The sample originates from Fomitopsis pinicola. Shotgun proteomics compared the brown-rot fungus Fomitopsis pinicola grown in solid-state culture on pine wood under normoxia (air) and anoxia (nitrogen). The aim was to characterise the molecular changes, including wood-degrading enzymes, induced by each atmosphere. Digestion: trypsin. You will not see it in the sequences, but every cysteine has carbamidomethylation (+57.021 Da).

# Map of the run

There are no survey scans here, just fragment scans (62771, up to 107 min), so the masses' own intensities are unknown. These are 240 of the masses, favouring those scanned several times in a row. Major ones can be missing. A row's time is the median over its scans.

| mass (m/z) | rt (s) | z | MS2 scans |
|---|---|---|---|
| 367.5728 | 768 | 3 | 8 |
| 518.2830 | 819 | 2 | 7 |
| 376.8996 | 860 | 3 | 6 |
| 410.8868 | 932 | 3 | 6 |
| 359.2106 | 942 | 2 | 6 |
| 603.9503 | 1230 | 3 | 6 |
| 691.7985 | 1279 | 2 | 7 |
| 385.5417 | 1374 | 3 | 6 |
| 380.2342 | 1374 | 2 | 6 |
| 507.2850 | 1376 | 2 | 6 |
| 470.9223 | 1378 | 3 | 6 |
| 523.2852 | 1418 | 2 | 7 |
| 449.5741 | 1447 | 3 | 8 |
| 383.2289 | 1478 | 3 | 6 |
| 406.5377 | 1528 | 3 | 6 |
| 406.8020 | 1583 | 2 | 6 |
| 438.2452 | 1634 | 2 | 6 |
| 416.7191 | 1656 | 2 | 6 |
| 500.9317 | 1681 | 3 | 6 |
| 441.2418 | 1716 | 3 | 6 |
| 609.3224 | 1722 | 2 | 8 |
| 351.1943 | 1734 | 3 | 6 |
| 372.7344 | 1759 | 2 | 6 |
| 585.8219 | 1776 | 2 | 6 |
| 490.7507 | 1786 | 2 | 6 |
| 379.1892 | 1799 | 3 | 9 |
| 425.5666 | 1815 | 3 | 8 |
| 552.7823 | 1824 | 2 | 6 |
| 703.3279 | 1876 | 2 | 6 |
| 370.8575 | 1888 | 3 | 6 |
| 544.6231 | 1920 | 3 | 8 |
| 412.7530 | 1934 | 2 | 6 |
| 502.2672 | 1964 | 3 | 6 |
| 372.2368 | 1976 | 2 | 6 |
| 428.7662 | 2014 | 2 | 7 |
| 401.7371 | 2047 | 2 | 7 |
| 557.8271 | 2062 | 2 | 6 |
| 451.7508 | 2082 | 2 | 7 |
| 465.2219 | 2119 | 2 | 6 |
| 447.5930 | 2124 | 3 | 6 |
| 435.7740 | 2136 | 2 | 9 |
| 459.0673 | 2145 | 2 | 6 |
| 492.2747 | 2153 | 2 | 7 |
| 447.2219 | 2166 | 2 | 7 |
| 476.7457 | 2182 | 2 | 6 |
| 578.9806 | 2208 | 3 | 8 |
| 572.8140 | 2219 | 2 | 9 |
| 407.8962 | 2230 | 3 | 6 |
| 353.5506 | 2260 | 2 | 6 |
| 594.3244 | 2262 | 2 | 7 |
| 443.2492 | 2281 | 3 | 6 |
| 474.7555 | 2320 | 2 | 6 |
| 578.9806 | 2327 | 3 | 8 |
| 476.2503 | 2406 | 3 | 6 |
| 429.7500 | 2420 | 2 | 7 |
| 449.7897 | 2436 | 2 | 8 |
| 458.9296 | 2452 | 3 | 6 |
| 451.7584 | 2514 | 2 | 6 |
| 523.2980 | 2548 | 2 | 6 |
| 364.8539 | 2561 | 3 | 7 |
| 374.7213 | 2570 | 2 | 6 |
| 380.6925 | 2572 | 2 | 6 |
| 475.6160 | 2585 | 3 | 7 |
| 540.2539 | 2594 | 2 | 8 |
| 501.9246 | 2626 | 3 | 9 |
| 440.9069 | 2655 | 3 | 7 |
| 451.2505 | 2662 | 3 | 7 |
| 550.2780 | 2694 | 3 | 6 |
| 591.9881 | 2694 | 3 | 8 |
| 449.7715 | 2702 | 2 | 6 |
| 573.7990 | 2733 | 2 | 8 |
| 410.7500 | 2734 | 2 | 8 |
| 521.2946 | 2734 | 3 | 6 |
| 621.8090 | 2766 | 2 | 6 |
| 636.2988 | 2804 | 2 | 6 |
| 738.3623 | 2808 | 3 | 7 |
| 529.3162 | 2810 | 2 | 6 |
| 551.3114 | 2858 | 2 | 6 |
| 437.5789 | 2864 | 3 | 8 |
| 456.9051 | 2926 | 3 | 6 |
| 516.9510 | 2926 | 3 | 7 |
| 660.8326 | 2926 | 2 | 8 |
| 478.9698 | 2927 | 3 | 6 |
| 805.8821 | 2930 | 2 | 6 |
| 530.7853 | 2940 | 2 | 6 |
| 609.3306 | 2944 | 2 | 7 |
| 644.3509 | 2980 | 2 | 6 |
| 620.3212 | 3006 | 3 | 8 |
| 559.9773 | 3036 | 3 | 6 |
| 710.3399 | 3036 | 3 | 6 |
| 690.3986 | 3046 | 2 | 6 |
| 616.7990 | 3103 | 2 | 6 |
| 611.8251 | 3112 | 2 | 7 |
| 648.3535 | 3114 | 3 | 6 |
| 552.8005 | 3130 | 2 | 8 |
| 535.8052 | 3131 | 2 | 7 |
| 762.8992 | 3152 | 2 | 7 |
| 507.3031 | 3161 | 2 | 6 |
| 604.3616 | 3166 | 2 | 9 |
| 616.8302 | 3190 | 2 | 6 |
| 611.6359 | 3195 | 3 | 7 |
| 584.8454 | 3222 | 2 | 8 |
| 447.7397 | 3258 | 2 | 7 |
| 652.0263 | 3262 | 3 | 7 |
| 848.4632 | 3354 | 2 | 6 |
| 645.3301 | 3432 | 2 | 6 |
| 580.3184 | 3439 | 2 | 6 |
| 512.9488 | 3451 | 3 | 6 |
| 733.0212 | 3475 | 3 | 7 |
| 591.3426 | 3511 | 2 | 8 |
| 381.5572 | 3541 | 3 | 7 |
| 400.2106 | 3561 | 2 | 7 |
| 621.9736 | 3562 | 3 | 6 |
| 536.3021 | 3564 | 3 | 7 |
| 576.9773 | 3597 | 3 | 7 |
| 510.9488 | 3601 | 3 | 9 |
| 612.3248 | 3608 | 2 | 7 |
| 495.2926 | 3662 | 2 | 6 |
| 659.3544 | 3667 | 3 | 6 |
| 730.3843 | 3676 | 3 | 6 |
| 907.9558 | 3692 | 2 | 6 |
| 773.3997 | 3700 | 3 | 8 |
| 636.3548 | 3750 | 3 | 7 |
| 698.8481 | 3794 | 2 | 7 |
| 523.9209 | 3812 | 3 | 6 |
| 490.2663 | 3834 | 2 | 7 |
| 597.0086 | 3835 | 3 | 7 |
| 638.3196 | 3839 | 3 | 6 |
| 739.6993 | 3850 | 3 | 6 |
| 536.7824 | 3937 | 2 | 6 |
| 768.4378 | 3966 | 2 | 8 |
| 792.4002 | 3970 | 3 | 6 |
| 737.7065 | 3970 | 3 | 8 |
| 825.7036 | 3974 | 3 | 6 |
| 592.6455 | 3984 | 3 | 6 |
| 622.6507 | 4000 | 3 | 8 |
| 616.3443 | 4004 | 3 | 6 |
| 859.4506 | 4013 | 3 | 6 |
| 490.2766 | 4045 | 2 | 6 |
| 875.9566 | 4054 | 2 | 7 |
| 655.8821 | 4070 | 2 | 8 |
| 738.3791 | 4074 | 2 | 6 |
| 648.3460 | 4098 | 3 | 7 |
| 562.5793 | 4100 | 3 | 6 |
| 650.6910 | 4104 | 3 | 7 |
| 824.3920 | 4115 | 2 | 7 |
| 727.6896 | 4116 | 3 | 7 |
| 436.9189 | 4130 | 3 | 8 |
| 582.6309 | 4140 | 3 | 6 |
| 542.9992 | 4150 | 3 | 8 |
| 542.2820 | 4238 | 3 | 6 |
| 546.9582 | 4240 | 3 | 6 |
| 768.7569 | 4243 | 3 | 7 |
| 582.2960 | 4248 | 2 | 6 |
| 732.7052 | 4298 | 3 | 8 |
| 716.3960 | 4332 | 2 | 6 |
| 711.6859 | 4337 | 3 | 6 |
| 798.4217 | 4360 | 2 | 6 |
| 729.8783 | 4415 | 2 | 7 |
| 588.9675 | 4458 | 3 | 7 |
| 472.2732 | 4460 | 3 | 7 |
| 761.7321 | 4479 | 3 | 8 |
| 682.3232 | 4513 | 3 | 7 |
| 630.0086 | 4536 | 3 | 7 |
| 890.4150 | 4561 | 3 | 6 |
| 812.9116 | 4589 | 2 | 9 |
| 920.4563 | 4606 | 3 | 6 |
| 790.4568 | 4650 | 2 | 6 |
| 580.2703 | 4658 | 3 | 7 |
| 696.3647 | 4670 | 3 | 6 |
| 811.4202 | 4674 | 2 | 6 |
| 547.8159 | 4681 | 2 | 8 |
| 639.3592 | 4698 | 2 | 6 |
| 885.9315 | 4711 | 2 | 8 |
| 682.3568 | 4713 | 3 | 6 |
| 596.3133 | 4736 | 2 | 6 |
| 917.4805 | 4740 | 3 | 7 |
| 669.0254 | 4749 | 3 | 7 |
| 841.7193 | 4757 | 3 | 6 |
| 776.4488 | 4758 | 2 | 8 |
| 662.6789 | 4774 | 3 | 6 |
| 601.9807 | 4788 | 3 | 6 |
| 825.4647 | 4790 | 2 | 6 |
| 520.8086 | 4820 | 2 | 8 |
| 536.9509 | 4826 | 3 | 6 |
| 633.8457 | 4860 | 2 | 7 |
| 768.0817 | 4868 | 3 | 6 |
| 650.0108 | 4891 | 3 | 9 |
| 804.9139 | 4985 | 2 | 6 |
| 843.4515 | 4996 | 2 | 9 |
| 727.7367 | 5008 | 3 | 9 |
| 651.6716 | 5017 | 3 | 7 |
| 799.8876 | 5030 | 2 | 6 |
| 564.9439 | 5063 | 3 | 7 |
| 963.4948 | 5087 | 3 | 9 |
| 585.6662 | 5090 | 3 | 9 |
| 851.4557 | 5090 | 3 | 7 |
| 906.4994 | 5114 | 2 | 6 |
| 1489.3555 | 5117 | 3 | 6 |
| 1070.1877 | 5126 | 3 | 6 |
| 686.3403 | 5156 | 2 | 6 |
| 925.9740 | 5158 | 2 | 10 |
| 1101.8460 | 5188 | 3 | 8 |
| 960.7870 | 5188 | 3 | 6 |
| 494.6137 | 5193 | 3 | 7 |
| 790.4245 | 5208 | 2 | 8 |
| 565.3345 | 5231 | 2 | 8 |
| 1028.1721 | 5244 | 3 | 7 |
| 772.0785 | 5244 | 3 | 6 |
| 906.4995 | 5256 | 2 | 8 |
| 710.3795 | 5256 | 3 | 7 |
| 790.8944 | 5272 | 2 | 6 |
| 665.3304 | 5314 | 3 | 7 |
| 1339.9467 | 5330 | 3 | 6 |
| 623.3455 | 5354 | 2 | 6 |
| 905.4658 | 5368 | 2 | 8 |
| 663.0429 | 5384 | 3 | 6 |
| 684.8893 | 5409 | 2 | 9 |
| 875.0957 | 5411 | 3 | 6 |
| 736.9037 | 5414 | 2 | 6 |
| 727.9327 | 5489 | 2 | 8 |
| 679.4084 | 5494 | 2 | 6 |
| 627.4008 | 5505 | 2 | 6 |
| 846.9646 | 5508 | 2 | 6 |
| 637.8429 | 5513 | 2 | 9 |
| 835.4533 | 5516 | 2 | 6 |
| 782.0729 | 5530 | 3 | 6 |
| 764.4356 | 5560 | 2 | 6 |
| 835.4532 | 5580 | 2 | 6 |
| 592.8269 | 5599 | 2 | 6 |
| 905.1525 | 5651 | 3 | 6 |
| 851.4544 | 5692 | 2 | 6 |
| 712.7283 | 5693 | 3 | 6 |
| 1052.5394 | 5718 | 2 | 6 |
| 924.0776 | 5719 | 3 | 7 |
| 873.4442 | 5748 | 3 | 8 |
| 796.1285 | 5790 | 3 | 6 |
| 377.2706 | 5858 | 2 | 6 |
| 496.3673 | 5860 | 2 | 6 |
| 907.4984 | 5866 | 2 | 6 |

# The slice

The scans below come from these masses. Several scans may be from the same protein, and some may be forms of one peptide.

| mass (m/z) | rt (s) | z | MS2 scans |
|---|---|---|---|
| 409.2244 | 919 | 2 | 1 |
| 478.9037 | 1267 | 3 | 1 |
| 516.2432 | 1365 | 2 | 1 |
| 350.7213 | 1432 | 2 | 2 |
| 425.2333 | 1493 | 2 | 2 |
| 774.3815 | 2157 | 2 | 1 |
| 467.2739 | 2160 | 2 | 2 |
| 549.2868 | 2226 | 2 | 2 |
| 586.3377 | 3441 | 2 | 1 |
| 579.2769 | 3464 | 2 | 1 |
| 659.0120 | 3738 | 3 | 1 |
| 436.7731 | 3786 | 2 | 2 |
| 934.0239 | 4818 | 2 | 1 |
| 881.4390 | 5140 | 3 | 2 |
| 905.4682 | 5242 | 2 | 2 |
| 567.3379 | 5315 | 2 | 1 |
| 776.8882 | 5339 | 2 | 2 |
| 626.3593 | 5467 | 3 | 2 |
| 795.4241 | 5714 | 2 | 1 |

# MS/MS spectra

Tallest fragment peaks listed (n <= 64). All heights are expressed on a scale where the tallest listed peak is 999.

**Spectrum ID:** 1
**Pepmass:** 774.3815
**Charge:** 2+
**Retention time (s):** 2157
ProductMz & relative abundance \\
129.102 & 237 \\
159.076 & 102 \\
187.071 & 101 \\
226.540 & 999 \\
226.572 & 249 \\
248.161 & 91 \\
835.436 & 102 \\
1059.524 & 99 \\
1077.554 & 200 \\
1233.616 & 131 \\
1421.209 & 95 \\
Candidate: DAQGVELQDSTGVTK (highly likely)
Protein: PLD phosphodiesterase domain-containing protein (DAEQUDRAFT_726543, A0A165QJS4, Daedalea quercina)
Peak identities: 129.102 (y1-18); 159.076 (a2); 187.071 (b2); 248.161 (y2); 1059.524 (y10-18); 1077.554 (y10); 1233.616 (y12)

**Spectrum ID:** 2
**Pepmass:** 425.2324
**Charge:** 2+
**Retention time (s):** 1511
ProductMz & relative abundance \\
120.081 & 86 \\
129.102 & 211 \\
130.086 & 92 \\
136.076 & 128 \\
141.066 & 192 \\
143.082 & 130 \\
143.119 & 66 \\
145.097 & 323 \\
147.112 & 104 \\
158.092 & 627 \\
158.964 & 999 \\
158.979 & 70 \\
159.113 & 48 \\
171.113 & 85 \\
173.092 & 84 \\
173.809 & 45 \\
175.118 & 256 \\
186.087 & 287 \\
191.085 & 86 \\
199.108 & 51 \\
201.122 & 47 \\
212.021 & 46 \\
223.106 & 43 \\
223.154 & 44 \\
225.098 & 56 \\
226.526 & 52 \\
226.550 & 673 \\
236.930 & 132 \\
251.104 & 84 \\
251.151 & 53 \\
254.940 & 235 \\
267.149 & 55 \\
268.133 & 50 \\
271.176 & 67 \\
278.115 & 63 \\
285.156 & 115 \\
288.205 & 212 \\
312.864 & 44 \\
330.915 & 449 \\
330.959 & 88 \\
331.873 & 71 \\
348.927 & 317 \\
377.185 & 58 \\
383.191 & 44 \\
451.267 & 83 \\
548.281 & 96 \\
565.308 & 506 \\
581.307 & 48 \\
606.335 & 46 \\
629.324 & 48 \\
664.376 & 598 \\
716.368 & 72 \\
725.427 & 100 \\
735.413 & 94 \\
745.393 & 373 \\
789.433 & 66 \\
Candidate: NAVNYLR (almost certain)
Protein: Translocation protein SEC62 (FOMPIDRAFT_1132798, S8F0F5, Fomitopsis schrenkii)
Peak identities: 136.076 (imm(Y)); 158.092 (a2); 175.118 (y1); 186.087 (b2); 267.149 (b3-18); 268.133 (b3-17); 271.176 (y2-17); 285.156 (b3); 288.205 (y2); 451.267 (y3); 548.281 (y4-17); 565.308 (y4); 664.376 (y5); 735.413 (y6)

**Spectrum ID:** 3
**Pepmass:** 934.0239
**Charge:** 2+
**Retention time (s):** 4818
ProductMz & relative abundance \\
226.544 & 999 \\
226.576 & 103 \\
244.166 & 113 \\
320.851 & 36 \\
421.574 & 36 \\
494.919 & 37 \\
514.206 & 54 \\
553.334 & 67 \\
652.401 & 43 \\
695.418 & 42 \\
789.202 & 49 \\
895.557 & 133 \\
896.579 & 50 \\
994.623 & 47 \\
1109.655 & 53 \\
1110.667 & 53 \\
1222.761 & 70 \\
Candidate: LGSCGGLIDVPVGTVVVPK (highly likely)
Protein: Nucleoside phosphorylase domain-containing protein (FOMPIDRAFT_1168219, S8DXI0, Fomitopsis schrenkii)
Peak identities: 244.166 (y2); 514.206 (b6-18); 553.334 (internal-PVGTVV); 895.557 (y9); 994.623 (y10); 1109.655 (y11); 1110.667 (y11 M+1); 1222.761 (y12)

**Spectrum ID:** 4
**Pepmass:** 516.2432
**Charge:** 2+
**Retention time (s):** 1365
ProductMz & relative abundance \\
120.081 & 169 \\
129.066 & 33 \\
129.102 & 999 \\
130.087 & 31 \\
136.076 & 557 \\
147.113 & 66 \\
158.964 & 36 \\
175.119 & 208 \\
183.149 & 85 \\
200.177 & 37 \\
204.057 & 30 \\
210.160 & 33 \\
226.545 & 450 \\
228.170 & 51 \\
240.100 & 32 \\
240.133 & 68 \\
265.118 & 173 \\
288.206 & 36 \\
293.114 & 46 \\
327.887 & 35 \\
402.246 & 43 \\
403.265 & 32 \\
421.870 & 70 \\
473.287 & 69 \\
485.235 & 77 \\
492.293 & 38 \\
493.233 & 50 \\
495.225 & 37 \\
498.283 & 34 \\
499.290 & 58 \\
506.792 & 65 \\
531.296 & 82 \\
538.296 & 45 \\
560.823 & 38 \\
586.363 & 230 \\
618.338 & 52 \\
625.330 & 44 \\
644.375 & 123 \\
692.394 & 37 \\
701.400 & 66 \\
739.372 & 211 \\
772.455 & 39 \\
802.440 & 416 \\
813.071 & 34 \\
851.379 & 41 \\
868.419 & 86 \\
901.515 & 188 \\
Candidate: YENSSYLR (almost certain)
Protein: Terpene cyclase/mutase family member (FOMPIDRAFT_1023482, S8FHP1, Fomitopsis schrenkii)
Peak identities: 136.076 (imm(Y)); 175.119 (y1); 265.118 (a2); 288.206 (y2); 293.114 (b2); 538.296 (y4); 625.330 (y5); 739.372 (y6); 851.379 (y7-17); 868.419 (y7)

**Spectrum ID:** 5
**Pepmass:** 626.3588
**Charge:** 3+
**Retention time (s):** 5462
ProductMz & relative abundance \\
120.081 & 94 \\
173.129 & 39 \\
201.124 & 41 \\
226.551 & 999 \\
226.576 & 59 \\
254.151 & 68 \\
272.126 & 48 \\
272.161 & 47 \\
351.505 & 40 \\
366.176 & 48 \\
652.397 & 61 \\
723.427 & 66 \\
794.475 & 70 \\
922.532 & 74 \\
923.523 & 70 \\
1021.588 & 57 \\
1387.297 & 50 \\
Candidate: LSAAEIASIVQAAGLHAVR (highly likely)
Protein: 26S proteasome regulatory subunit 6B homolog (FOMPIDRAFT_1021221, S8EQ68, Fomitopsis schrenkii)
Peak identities: 173.129 (a2); 201.124 (b2); 254.151 (b3-18); 272.126 (internal-AAE); 272.161 (b3); 652.397 (y6); 723.427 (y7); 794.475 (y8); 922.532 (y9); 1021.588 (y10)

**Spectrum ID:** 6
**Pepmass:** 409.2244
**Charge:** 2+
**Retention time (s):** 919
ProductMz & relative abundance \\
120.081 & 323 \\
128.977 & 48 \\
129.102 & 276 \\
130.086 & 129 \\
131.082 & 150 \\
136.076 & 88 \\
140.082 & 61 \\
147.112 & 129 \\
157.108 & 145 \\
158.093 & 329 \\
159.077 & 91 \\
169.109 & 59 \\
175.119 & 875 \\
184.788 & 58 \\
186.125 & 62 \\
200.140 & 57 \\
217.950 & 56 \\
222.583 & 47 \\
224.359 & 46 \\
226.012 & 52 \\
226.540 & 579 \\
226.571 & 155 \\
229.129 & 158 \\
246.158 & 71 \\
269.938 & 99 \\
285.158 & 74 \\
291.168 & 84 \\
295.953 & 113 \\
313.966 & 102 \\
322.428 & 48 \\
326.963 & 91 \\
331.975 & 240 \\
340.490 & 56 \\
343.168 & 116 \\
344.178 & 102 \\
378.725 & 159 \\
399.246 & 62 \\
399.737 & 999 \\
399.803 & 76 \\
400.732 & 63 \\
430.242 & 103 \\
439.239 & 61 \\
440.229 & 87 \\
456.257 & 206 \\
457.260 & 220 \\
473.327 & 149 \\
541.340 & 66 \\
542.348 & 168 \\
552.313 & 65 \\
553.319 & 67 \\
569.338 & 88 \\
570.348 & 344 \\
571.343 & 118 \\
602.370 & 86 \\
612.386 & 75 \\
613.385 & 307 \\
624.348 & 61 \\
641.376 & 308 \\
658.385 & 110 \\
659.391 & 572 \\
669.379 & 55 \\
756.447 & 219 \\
Candidate: no reliable match

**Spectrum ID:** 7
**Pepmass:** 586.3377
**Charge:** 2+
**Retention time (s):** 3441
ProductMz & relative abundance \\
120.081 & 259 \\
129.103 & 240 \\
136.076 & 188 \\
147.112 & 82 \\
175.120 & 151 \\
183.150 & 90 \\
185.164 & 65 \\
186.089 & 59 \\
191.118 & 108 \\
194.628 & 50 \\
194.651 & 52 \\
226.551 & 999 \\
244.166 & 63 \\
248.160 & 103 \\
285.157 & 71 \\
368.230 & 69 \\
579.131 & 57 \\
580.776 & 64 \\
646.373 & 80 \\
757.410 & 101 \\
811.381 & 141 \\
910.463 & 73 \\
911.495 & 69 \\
Candidate: QGVIQGLIDTK (almost certain)
Protein: Conserved oligomeric Golgi complex subunit 6 (FOMPIDRAFT_1129594, S8F574, Fomitopsis schrenkii)
Peak identities: 129.103 (y1-18); 147.112 (y1); 186.089 (b2); 248.160 (y2); 285.157 (b3); 646.373 (y6); 757.410 (y7-17)

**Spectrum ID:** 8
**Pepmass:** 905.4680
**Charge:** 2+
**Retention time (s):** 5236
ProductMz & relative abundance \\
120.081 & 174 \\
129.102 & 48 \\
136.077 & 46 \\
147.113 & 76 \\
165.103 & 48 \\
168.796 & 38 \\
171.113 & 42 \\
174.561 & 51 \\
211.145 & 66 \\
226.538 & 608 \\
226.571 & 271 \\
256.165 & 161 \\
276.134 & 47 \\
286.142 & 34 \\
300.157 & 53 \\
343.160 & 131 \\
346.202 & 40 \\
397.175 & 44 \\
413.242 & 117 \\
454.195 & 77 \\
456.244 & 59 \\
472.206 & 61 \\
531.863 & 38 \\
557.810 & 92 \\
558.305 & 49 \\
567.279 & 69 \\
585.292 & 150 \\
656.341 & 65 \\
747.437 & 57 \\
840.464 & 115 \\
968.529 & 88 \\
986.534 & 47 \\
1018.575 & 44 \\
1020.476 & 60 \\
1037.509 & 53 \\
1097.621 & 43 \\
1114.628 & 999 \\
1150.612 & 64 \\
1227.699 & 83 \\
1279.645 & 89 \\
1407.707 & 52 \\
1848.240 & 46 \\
Candidate: AALFQELQEEDLYIK (highly likely)
Protein: 26S proteasome regulatory subunit 6B homolog (FOMPIDRAFT_1021221, S8EQ68, Fomitopsis schrenkii)
Peak identities: 120.081 (imm(F)); 129.102 (y1-18); 136.077 (imm(Y)); 147.113 (y1); 256.165 (b3); 567.279 (y9-17^2); 1020.476 (y8-17); 1037.509 (y8); 1150.612 (y9); 1279.645 (y10); 1407.707 (y11)

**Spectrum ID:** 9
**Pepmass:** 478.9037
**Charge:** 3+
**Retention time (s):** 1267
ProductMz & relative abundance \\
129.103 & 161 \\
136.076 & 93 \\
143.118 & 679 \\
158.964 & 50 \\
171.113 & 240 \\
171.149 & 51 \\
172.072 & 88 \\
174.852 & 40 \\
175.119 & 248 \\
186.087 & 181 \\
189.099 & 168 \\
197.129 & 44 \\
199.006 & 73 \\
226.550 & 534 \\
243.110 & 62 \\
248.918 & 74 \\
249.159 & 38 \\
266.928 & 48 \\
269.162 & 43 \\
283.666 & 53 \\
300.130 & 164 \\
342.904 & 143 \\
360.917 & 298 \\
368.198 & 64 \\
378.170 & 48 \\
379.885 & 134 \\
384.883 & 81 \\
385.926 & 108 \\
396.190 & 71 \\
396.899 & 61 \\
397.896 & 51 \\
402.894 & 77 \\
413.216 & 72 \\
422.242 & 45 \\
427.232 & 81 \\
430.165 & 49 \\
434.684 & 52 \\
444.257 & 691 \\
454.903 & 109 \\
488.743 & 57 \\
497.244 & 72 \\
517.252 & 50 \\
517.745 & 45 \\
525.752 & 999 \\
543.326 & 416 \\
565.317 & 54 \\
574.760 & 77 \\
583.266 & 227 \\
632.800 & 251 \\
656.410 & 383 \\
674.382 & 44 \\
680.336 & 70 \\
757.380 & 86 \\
Candidate: AVVDGPESDAYRR (almost certain)
Protein: Terpene cyclase/mutase family member (FOMPIDRAFT_1023482, S8FHP1, Fomitopsis schrenkii)
Peak identities: 136.076 (imm(Y)); 143.118 (a2); 171.113 (b2); 175.119 (y1); 497.244 (y8^2); 525.752 (y9^2); 565.317 (y4); 574.760 (y10-17^2); 583.266 (y10^2); 632.800 (y11^2)

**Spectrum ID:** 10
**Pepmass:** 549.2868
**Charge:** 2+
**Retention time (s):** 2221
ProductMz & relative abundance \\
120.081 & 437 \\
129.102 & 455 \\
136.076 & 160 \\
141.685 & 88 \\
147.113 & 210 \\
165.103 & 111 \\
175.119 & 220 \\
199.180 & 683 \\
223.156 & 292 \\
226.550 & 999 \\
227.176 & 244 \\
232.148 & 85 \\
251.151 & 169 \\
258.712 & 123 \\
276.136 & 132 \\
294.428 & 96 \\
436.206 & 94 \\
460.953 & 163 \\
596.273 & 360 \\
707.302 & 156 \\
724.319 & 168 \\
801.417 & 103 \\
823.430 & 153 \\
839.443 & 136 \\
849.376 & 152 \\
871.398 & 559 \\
Candidate: LIFQTCTSK (almost certain)
Protein: 26S proteasome regulatory subunit 6B homolog (FOMPIDRAFT_1021221, S8EQ68, Fomitopsis schrenkii)
Peak identities: 120.081 (imm(F)); 129.102 (y1-18); 147.113 (y1); 199.180 (a2); 227.176 (b2); 276.136 (internal-FQ); 436.206 (y7^2); 596.273 (y5); 707.302 (y6-17); 871.398 (y7)

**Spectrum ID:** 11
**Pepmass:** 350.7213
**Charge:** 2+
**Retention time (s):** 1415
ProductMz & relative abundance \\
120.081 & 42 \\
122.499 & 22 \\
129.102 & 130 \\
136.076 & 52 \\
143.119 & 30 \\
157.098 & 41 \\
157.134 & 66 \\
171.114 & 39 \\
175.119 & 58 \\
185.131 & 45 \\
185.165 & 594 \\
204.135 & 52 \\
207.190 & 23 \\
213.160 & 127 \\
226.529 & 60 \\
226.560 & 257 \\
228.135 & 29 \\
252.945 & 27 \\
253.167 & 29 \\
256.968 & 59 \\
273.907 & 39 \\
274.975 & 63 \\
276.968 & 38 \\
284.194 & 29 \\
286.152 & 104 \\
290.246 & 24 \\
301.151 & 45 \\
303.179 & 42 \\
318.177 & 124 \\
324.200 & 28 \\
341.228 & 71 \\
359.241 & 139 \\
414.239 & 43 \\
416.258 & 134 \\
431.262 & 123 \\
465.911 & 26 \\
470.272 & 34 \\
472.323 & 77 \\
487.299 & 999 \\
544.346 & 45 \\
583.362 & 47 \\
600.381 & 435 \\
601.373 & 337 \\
Candidate: VGILNGK (almost certain)
Protein: Translocation protein SEC62 (FOMPIDRAFT_1132798, S8F0F5, Fomitopsis schrenkii)
Peak identities: 129.102 (a2); 157.098 (b2); 204.135 (y2); 301.151 (y3-17); 318.177 (y3); 414.239 (y4-17); 431.262 (y4); 544.346 (y5); 601.373 (y6)

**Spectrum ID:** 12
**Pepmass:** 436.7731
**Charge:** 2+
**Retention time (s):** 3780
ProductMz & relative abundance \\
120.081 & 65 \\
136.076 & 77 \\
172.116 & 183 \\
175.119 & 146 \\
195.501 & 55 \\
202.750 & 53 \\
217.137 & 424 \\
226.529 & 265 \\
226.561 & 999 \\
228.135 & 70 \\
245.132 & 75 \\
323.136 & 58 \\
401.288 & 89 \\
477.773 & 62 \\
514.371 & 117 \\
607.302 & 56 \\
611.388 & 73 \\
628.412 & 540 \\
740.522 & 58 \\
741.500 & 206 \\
Candidate: MLNLIIR (more likely than not) / MINLIIR (less likely)
Protein: Terpene cyclase/mutase family member (FOMPIDRAFT_1023482, S8FHP1, Fomitopsis schrenkii)
Peak identities (top candidate): 175.119 (y1); 217.137 (a2); 228.135 (internal-LN); 245.132 (b2); 401.288 (y3); 514.371 (y4); 611.388 (y5-17); 628.412 (y5); 741.500 (y6)

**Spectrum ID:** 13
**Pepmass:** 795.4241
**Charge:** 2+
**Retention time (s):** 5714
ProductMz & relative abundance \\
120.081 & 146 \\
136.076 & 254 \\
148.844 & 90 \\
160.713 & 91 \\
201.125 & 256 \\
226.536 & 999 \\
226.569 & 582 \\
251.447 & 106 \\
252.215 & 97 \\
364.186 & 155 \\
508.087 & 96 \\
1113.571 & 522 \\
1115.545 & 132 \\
Candidate: TVYIPMSYLYALR (more likely than not) / TVYIPMSYLYAIR (less likely)
Protein: Terpene cyclase/mutase family member (FOMPIDRAFT_1023482, S8FHP1, Fomitopsis schrenkii)
Peak identities (top candidate): 136.076 (imm(Y)); 201.125 (b2); 364.186 (b3); 1113.571 (y9)

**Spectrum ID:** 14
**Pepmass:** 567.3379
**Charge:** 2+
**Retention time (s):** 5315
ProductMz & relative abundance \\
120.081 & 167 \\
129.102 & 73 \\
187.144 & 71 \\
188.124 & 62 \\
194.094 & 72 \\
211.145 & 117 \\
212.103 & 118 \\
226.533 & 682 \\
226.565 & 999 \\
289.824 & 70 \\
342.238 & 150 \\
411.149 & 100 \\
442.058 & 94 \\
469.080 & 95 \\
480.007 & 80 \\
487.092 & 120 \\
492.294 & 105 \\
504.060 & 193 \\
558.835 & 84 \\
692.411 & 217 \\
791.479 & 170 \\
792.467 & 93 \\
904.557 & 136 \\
Candidate: QTIVSLFLGR (highly likely)
Protein: Conserved oligomeric Golgi complex subunit 6 (FOMPIDRAFT_1129594, S8F574, Fomitopsis schrenkii)
Peak identities: 120.081 (imm(F)); 212.103 (b2-18); 492.294 (y4); 558.835 (precursor-17^2); 692.411 (y6); 791.479 (y7); 904.557 (y8)

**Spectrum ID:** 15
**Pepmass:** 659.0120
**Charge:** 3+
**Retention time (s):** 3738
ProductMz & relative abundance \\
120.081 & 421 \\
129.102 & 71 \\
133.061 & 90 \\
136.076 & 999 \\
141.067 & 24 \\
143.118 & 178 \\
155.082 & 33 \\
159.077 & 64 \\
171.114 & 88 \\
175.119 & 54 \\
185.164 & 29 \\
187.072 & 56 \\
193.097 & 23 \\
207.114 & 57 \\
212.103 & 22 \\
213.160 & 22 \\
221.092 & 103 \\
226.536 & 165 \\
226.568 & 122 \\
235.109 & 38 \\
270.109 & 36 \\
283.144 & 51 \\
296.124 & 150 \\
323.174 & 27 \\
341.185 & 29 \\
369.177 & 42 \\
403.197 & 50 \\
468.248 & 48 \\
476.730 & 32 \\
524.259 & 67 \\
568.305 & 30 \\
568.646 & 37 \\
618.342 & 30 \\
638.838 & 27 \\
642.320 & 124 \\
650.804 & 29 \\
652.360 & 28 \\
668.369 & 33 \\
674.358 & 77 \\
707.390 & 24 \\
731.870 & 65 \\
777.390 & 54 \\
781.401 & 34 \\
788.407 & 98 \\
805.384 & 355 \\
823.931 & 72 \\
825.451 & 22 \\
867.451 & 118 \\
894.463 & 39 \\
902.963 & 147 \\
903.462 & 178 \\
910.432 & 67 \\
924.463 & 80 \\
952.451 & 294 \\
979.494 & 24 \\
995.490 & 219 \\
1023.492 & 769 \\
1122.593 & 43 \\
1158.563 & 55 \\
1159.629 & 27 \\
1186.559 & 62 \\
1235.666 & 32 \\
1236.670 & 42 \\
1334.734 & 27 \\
Candidate: GIASALDASPRPFTLSSER (highly likely)
Protein: Nucleoside phosphorylase domain-containing protein (FOMPIDRAFT_1168219, S8DXI0, Fomitopsis schrenkii)
Peak identities: 120.081 (imm(F)); 143.118 (a2); 171.114 (b2); 175.119 (y1); 638.838 (y11^2); 674.358 (y12^2); 731.870 (y13^2); 788.407 (y14^2); 823.931 (y15^2); 867.451 (y16^2); 894.463 (y17-17^2); 902.963 (y17^2); 903.462 (y17^2 M+1)

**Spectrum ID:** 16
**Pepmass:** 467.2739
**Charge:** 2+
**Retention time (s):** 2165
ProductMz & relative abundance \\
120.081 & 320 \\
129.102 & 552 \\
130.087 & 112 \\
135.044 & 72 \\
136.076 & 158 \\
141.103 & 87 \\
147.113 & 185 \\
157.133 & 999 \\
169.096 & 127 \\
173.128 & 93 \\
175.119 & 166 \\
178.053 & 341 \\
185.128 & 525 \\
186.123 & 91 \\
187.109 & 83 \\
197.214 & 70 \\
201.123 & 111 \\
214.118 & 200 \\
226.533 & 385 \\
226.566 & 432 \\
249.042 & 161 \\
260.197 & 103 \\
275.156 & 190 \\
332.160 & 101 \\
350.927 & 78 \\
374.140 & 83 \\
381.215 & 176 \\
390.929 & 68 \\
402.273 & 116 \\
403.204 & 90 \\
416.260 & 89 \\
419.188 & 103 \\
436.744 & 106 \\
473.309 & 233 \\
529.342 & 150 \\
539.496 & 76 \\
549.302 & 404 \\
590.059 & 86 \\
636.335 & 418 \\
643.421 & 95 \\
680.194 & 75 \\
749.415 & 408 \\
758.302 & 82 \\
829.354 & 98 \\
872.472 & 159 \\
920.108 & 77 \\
Candidate: ALLSPAYAK (almost certain)
Protein: Translocation protein SEC62 (FOMPIDRAFT_1132798, S8F0F5, Fomitopsis schrenkii)
Peak identities: 129.102 (y1-18); 130.087 (y1-17); 136.076 (imm(Y)); 141.103 (internal-PA-28); 147.113 (y1); 157.133 (a2); 169.096 (internal-PA); 185.128 (b2); 201.123 (y2-17); 275.156 (y5^2); 332.160 (internal-PAY); 381.215 (y3); 549.302 (y5); 636.335 (y6); 749.415 (y7)

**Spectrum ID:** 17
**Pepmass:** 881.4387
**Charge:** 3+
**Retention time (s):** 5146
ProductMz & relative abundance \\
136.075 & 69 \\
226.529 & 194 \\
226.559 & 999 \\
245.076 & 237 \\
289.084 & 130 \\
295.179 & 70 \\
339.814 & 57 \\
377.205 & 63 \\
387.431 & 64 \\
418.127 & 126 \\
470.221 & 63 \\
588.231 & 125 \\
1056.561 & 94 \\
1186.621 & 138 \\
Candidate: (ac)-MDEIGIEIQKQEPTFEHVVTEK (highly likely)
Protein: 26S proteasome regulatory subunit 6B homolog (FOMPIDRAFT_1021221, S8EQ68, Fomitopsis schrenkii)
Peak identities: 289.084 (b2); 377.205 (y3); 418.127 (b3); 588.231 (b5); 1056.561 (y18^2); 1186.621 (y10)

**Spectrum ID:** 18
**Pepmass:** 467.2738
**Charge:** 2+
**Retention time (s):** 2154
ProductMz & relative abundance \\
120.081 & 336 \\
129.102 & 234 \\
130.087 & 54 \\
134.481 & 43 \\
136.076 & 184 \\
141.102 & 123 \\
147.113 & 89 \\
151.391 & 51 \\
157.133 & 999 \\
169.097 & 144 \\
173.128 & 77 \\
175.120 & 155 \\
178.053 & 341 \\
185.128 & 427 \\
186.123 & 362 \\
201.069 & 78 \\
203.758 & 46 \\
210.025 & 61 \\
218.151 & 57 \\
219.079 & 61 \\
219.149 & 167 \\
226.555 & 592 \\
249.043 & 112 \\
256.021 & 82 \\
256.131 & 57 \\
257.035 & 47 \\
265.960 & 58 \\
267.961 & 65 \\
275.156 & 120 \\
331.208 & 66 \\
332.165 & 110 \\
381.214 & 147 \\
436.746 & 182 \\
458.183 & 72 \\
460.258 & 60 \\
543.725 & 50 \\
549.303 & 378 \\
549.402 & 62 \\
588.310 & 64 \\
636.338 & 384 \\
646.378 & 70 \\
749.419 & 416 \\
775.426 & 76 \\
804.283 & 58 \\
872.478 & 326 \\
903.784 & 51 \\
Same precursor as scan 16 and at about the same time. Recurring here: that scan's b2, y1, y3, y5, y5^2, y6 and y7.
Candidate: ALLSPAYAK (almost certain)
Protein: Translocation protein SEC62 (FOMPIDRAFT_1132798, S8F0F5, Fomitopsis schrenkii)
Peak identities: 129.102 (y1-18); 130.087 (y1-17); 136.076 (imm(Y)); 141.102 (internal-PA-28); 147.113 (y1); 157.133 (a2); 169.097 (internal-PA); 185.128 (b2); 218.151 (y2); 256.131 (internal-SPA); 275.156 (y5^2); 381.214 (y3); 549.303 (y5); 636.338 (y6); 749.419 (y7)

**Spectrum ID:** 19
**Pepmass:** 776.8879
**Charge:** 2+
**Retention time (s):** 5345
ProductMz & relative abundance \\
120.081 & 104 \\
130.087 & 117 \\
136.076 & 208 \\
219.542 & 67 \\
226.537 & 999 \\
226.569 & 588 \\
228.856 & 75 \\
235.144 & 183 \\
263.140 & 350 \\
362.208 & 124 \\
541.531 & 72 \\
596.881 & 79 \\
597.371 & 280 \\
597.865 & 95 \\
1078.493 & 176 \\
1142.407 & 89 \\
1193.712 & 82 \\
Candidate: YVVLPADFEDAWK (highly likely)
Protein: 26S proteasome regulatory subunit 6B homolog (FOMPIDRAFT_1021221, S8EQ68, Fomitopsis schrenkii)
Peak identities: 120.081 (imm(F)); 130.087 (y1-17); 136.076 (imm(Y)); 235.144 (a2); 263.140 (b2); 362.208 (b3); 1078.493 (y9)

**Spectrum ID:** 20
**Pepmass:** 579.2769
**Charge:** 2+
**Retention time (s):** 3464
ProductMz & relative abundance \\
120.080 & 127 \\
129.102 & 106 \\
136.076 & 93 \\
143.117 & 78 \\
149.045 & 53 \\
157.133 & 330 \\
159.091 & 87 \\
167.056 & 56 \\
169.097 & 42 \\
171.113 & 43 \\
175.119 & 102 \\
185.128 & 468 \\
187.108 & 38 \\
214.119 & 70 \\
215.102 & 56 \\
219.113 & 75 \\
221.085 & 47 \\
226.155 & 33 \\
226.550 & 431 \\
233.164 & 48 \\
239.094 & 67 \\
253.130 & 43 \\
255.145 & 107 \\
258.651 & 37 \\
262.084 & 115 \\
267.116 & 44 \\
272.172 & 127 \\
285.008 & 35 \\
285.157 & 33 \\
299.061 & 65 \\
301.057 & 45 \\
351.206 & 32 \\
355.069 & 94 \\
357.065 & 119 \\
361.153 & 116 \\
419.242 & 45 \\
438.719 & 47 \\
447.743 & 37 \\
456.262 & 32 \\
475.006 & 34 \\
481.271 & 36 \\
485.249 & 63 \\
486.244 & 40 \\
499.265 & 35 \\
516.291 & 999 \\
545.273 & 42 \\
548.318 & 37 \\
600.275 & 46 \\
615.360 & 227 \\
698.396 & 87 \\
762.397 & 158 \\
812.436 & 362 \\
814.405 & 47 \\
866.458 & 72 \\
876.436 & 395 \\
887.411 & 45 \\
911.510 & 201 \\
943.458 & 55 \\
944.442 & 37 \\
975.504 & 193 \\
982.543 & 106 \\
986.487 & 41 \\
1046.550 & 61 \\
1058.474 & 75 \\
Candidate: VDETLDFYR (highly likely)
Protein: 26S proteasome regulatory subunit 6B homolog (FOMPIDRAFT_1021221, S8EQ68, Fomitopsis schrenkii)
Peak identities: 120.080 (imm(F)); 136.076 (imm(Y)); 175.119 (y1); 187.108 (a2); 215.102 (b2); 485.249 (y3); 600.275 (y4); 814.405 (y6); 943.458 (y7); 1058.474 (y8)

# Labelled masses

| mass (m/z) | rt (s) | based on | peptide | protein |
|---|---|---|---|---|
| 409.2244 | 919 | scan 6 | unknown | - |
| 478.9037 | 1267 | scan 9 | AVVDGPESDAYRR | Terpene cyclase/mutase family member (S8FHP1) |
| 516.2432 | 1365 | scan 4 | YENSSYLR | Terpene cyclase/mutase family member (S8FHP1) |
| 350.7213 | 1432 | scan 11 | VGILNGK | Translocation protein SEC62 (S8F0F5) |
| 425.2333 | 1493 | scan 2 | NAVNYLR | Translocation protein SEC62 (S8F0F5) |
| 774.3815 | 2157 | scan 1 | DAQGVELQDSTGVTK | PLD phosphodiesterase domain-containing protein (A0A165QJS4) |
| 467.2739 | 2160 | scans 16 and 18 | ALLSPAYAK | Translocation protein SEC62 (S8F0F5) |
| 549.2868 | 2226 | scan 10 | LIFQTCTSK | 26S proteasome regulatory subunit 6B homolog (S8EQ68) |
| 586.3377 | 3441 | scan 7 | QGVIQGLIDTK | Conserved oligomeric Golgi complex subunit 6 (S8F574) |
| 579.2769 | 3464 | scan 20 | VDETLDFYR | 26S proteasome regulatory subunit 6B homolog (S8EQ68) |
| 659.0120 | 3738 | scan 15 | GIASALDASPRPFTLSSER | Nucleoside phosphorylase domain-containing protein (S8DXI0) |
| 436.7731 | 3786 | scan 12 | MLNLIIR (I or L uncertain) | Terpene cyclase/mutase family member (S8FHP1) |
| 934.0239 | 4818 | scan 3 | LGSCGGLIDVPVGTVVVPK | Nucleoside phosphorylase domain-containing protein (S8DXI0) |
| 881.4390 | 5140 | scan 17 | (ac)-MDEIGIEIQKQEPTFEHVVTEK | 26S proteasome regulatory subunit 6B homolog (S8EQ68) |
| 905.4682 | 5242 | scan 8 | AALFQELQEEDLYIK | 26S proteasome regulatory subunit 6B homolog (S8EQ68) |
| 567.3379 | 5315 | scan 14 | QTIVSLFLGR | Conserved oligomeric Golgi complex subunit 6 (S8F574) |
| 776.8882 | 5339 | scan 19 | YVVLPADFEDAWK | 26S proteasome regulatory subunit 6B homolog (S8EQ68) |
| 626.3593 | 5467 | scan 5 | LSAAEIASIVQAAGLHAVR | 26S proteasome regulatory subunit 6B homolog (S8EQ68) |
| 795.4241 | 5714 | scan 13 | TVYIPMSYLYALR (I or L uncertain) | Terpene cyclase/mutase family member (S8FHP1) |

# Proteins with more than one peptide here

- Scans 2, 11, 16 and 18: 3 peptides of Translocation protein SEC62 (FOMPIDRAFT_1132798, S8F0F5, Fomitopsis schrenkii). These scans cover residues 13-19, 29-35 and 48-56 of its 269 residues.
- Scans 3 and 15: 2 peptides of Nucleoside phosphorylase domain-containing protein (FOMPIDRAFT_1168219, S8DXI0, Fomitopsis schrenkii). These scans cover residues 43-61 and 107-125 of its 350 residues.
- Scans 4, 9, 12 and 13: 4 peptides of Terpene cyclase/mutase family member (FOMPIDRAFT_1023482, S8FHP1, Fomitopsis schrenkii). These scans cover residues 237-249, 343-362 and 605-612 of its 748 residues.
- Scans 5, 8, 10, 17, 19 and 20: 6 peptides of 26S proteasome regulatory subunit 6B homolog (FOMPIDRAFT_1021221, S8EQ68, Fomitopsis schrenkii). These scans cover residues 1-37, 337-345, 364-382, 386-398 and 404-412 of its 412 residues.
- Scans 7 and 14: 2 peptides of Conserved oligomeric Golgi complex subunit 6 (FOMPIDRAFT_1129594, S8F574, Fomitopsis schrenkii). These scans cover residues 187-196 and 580-590 of its 733 residues.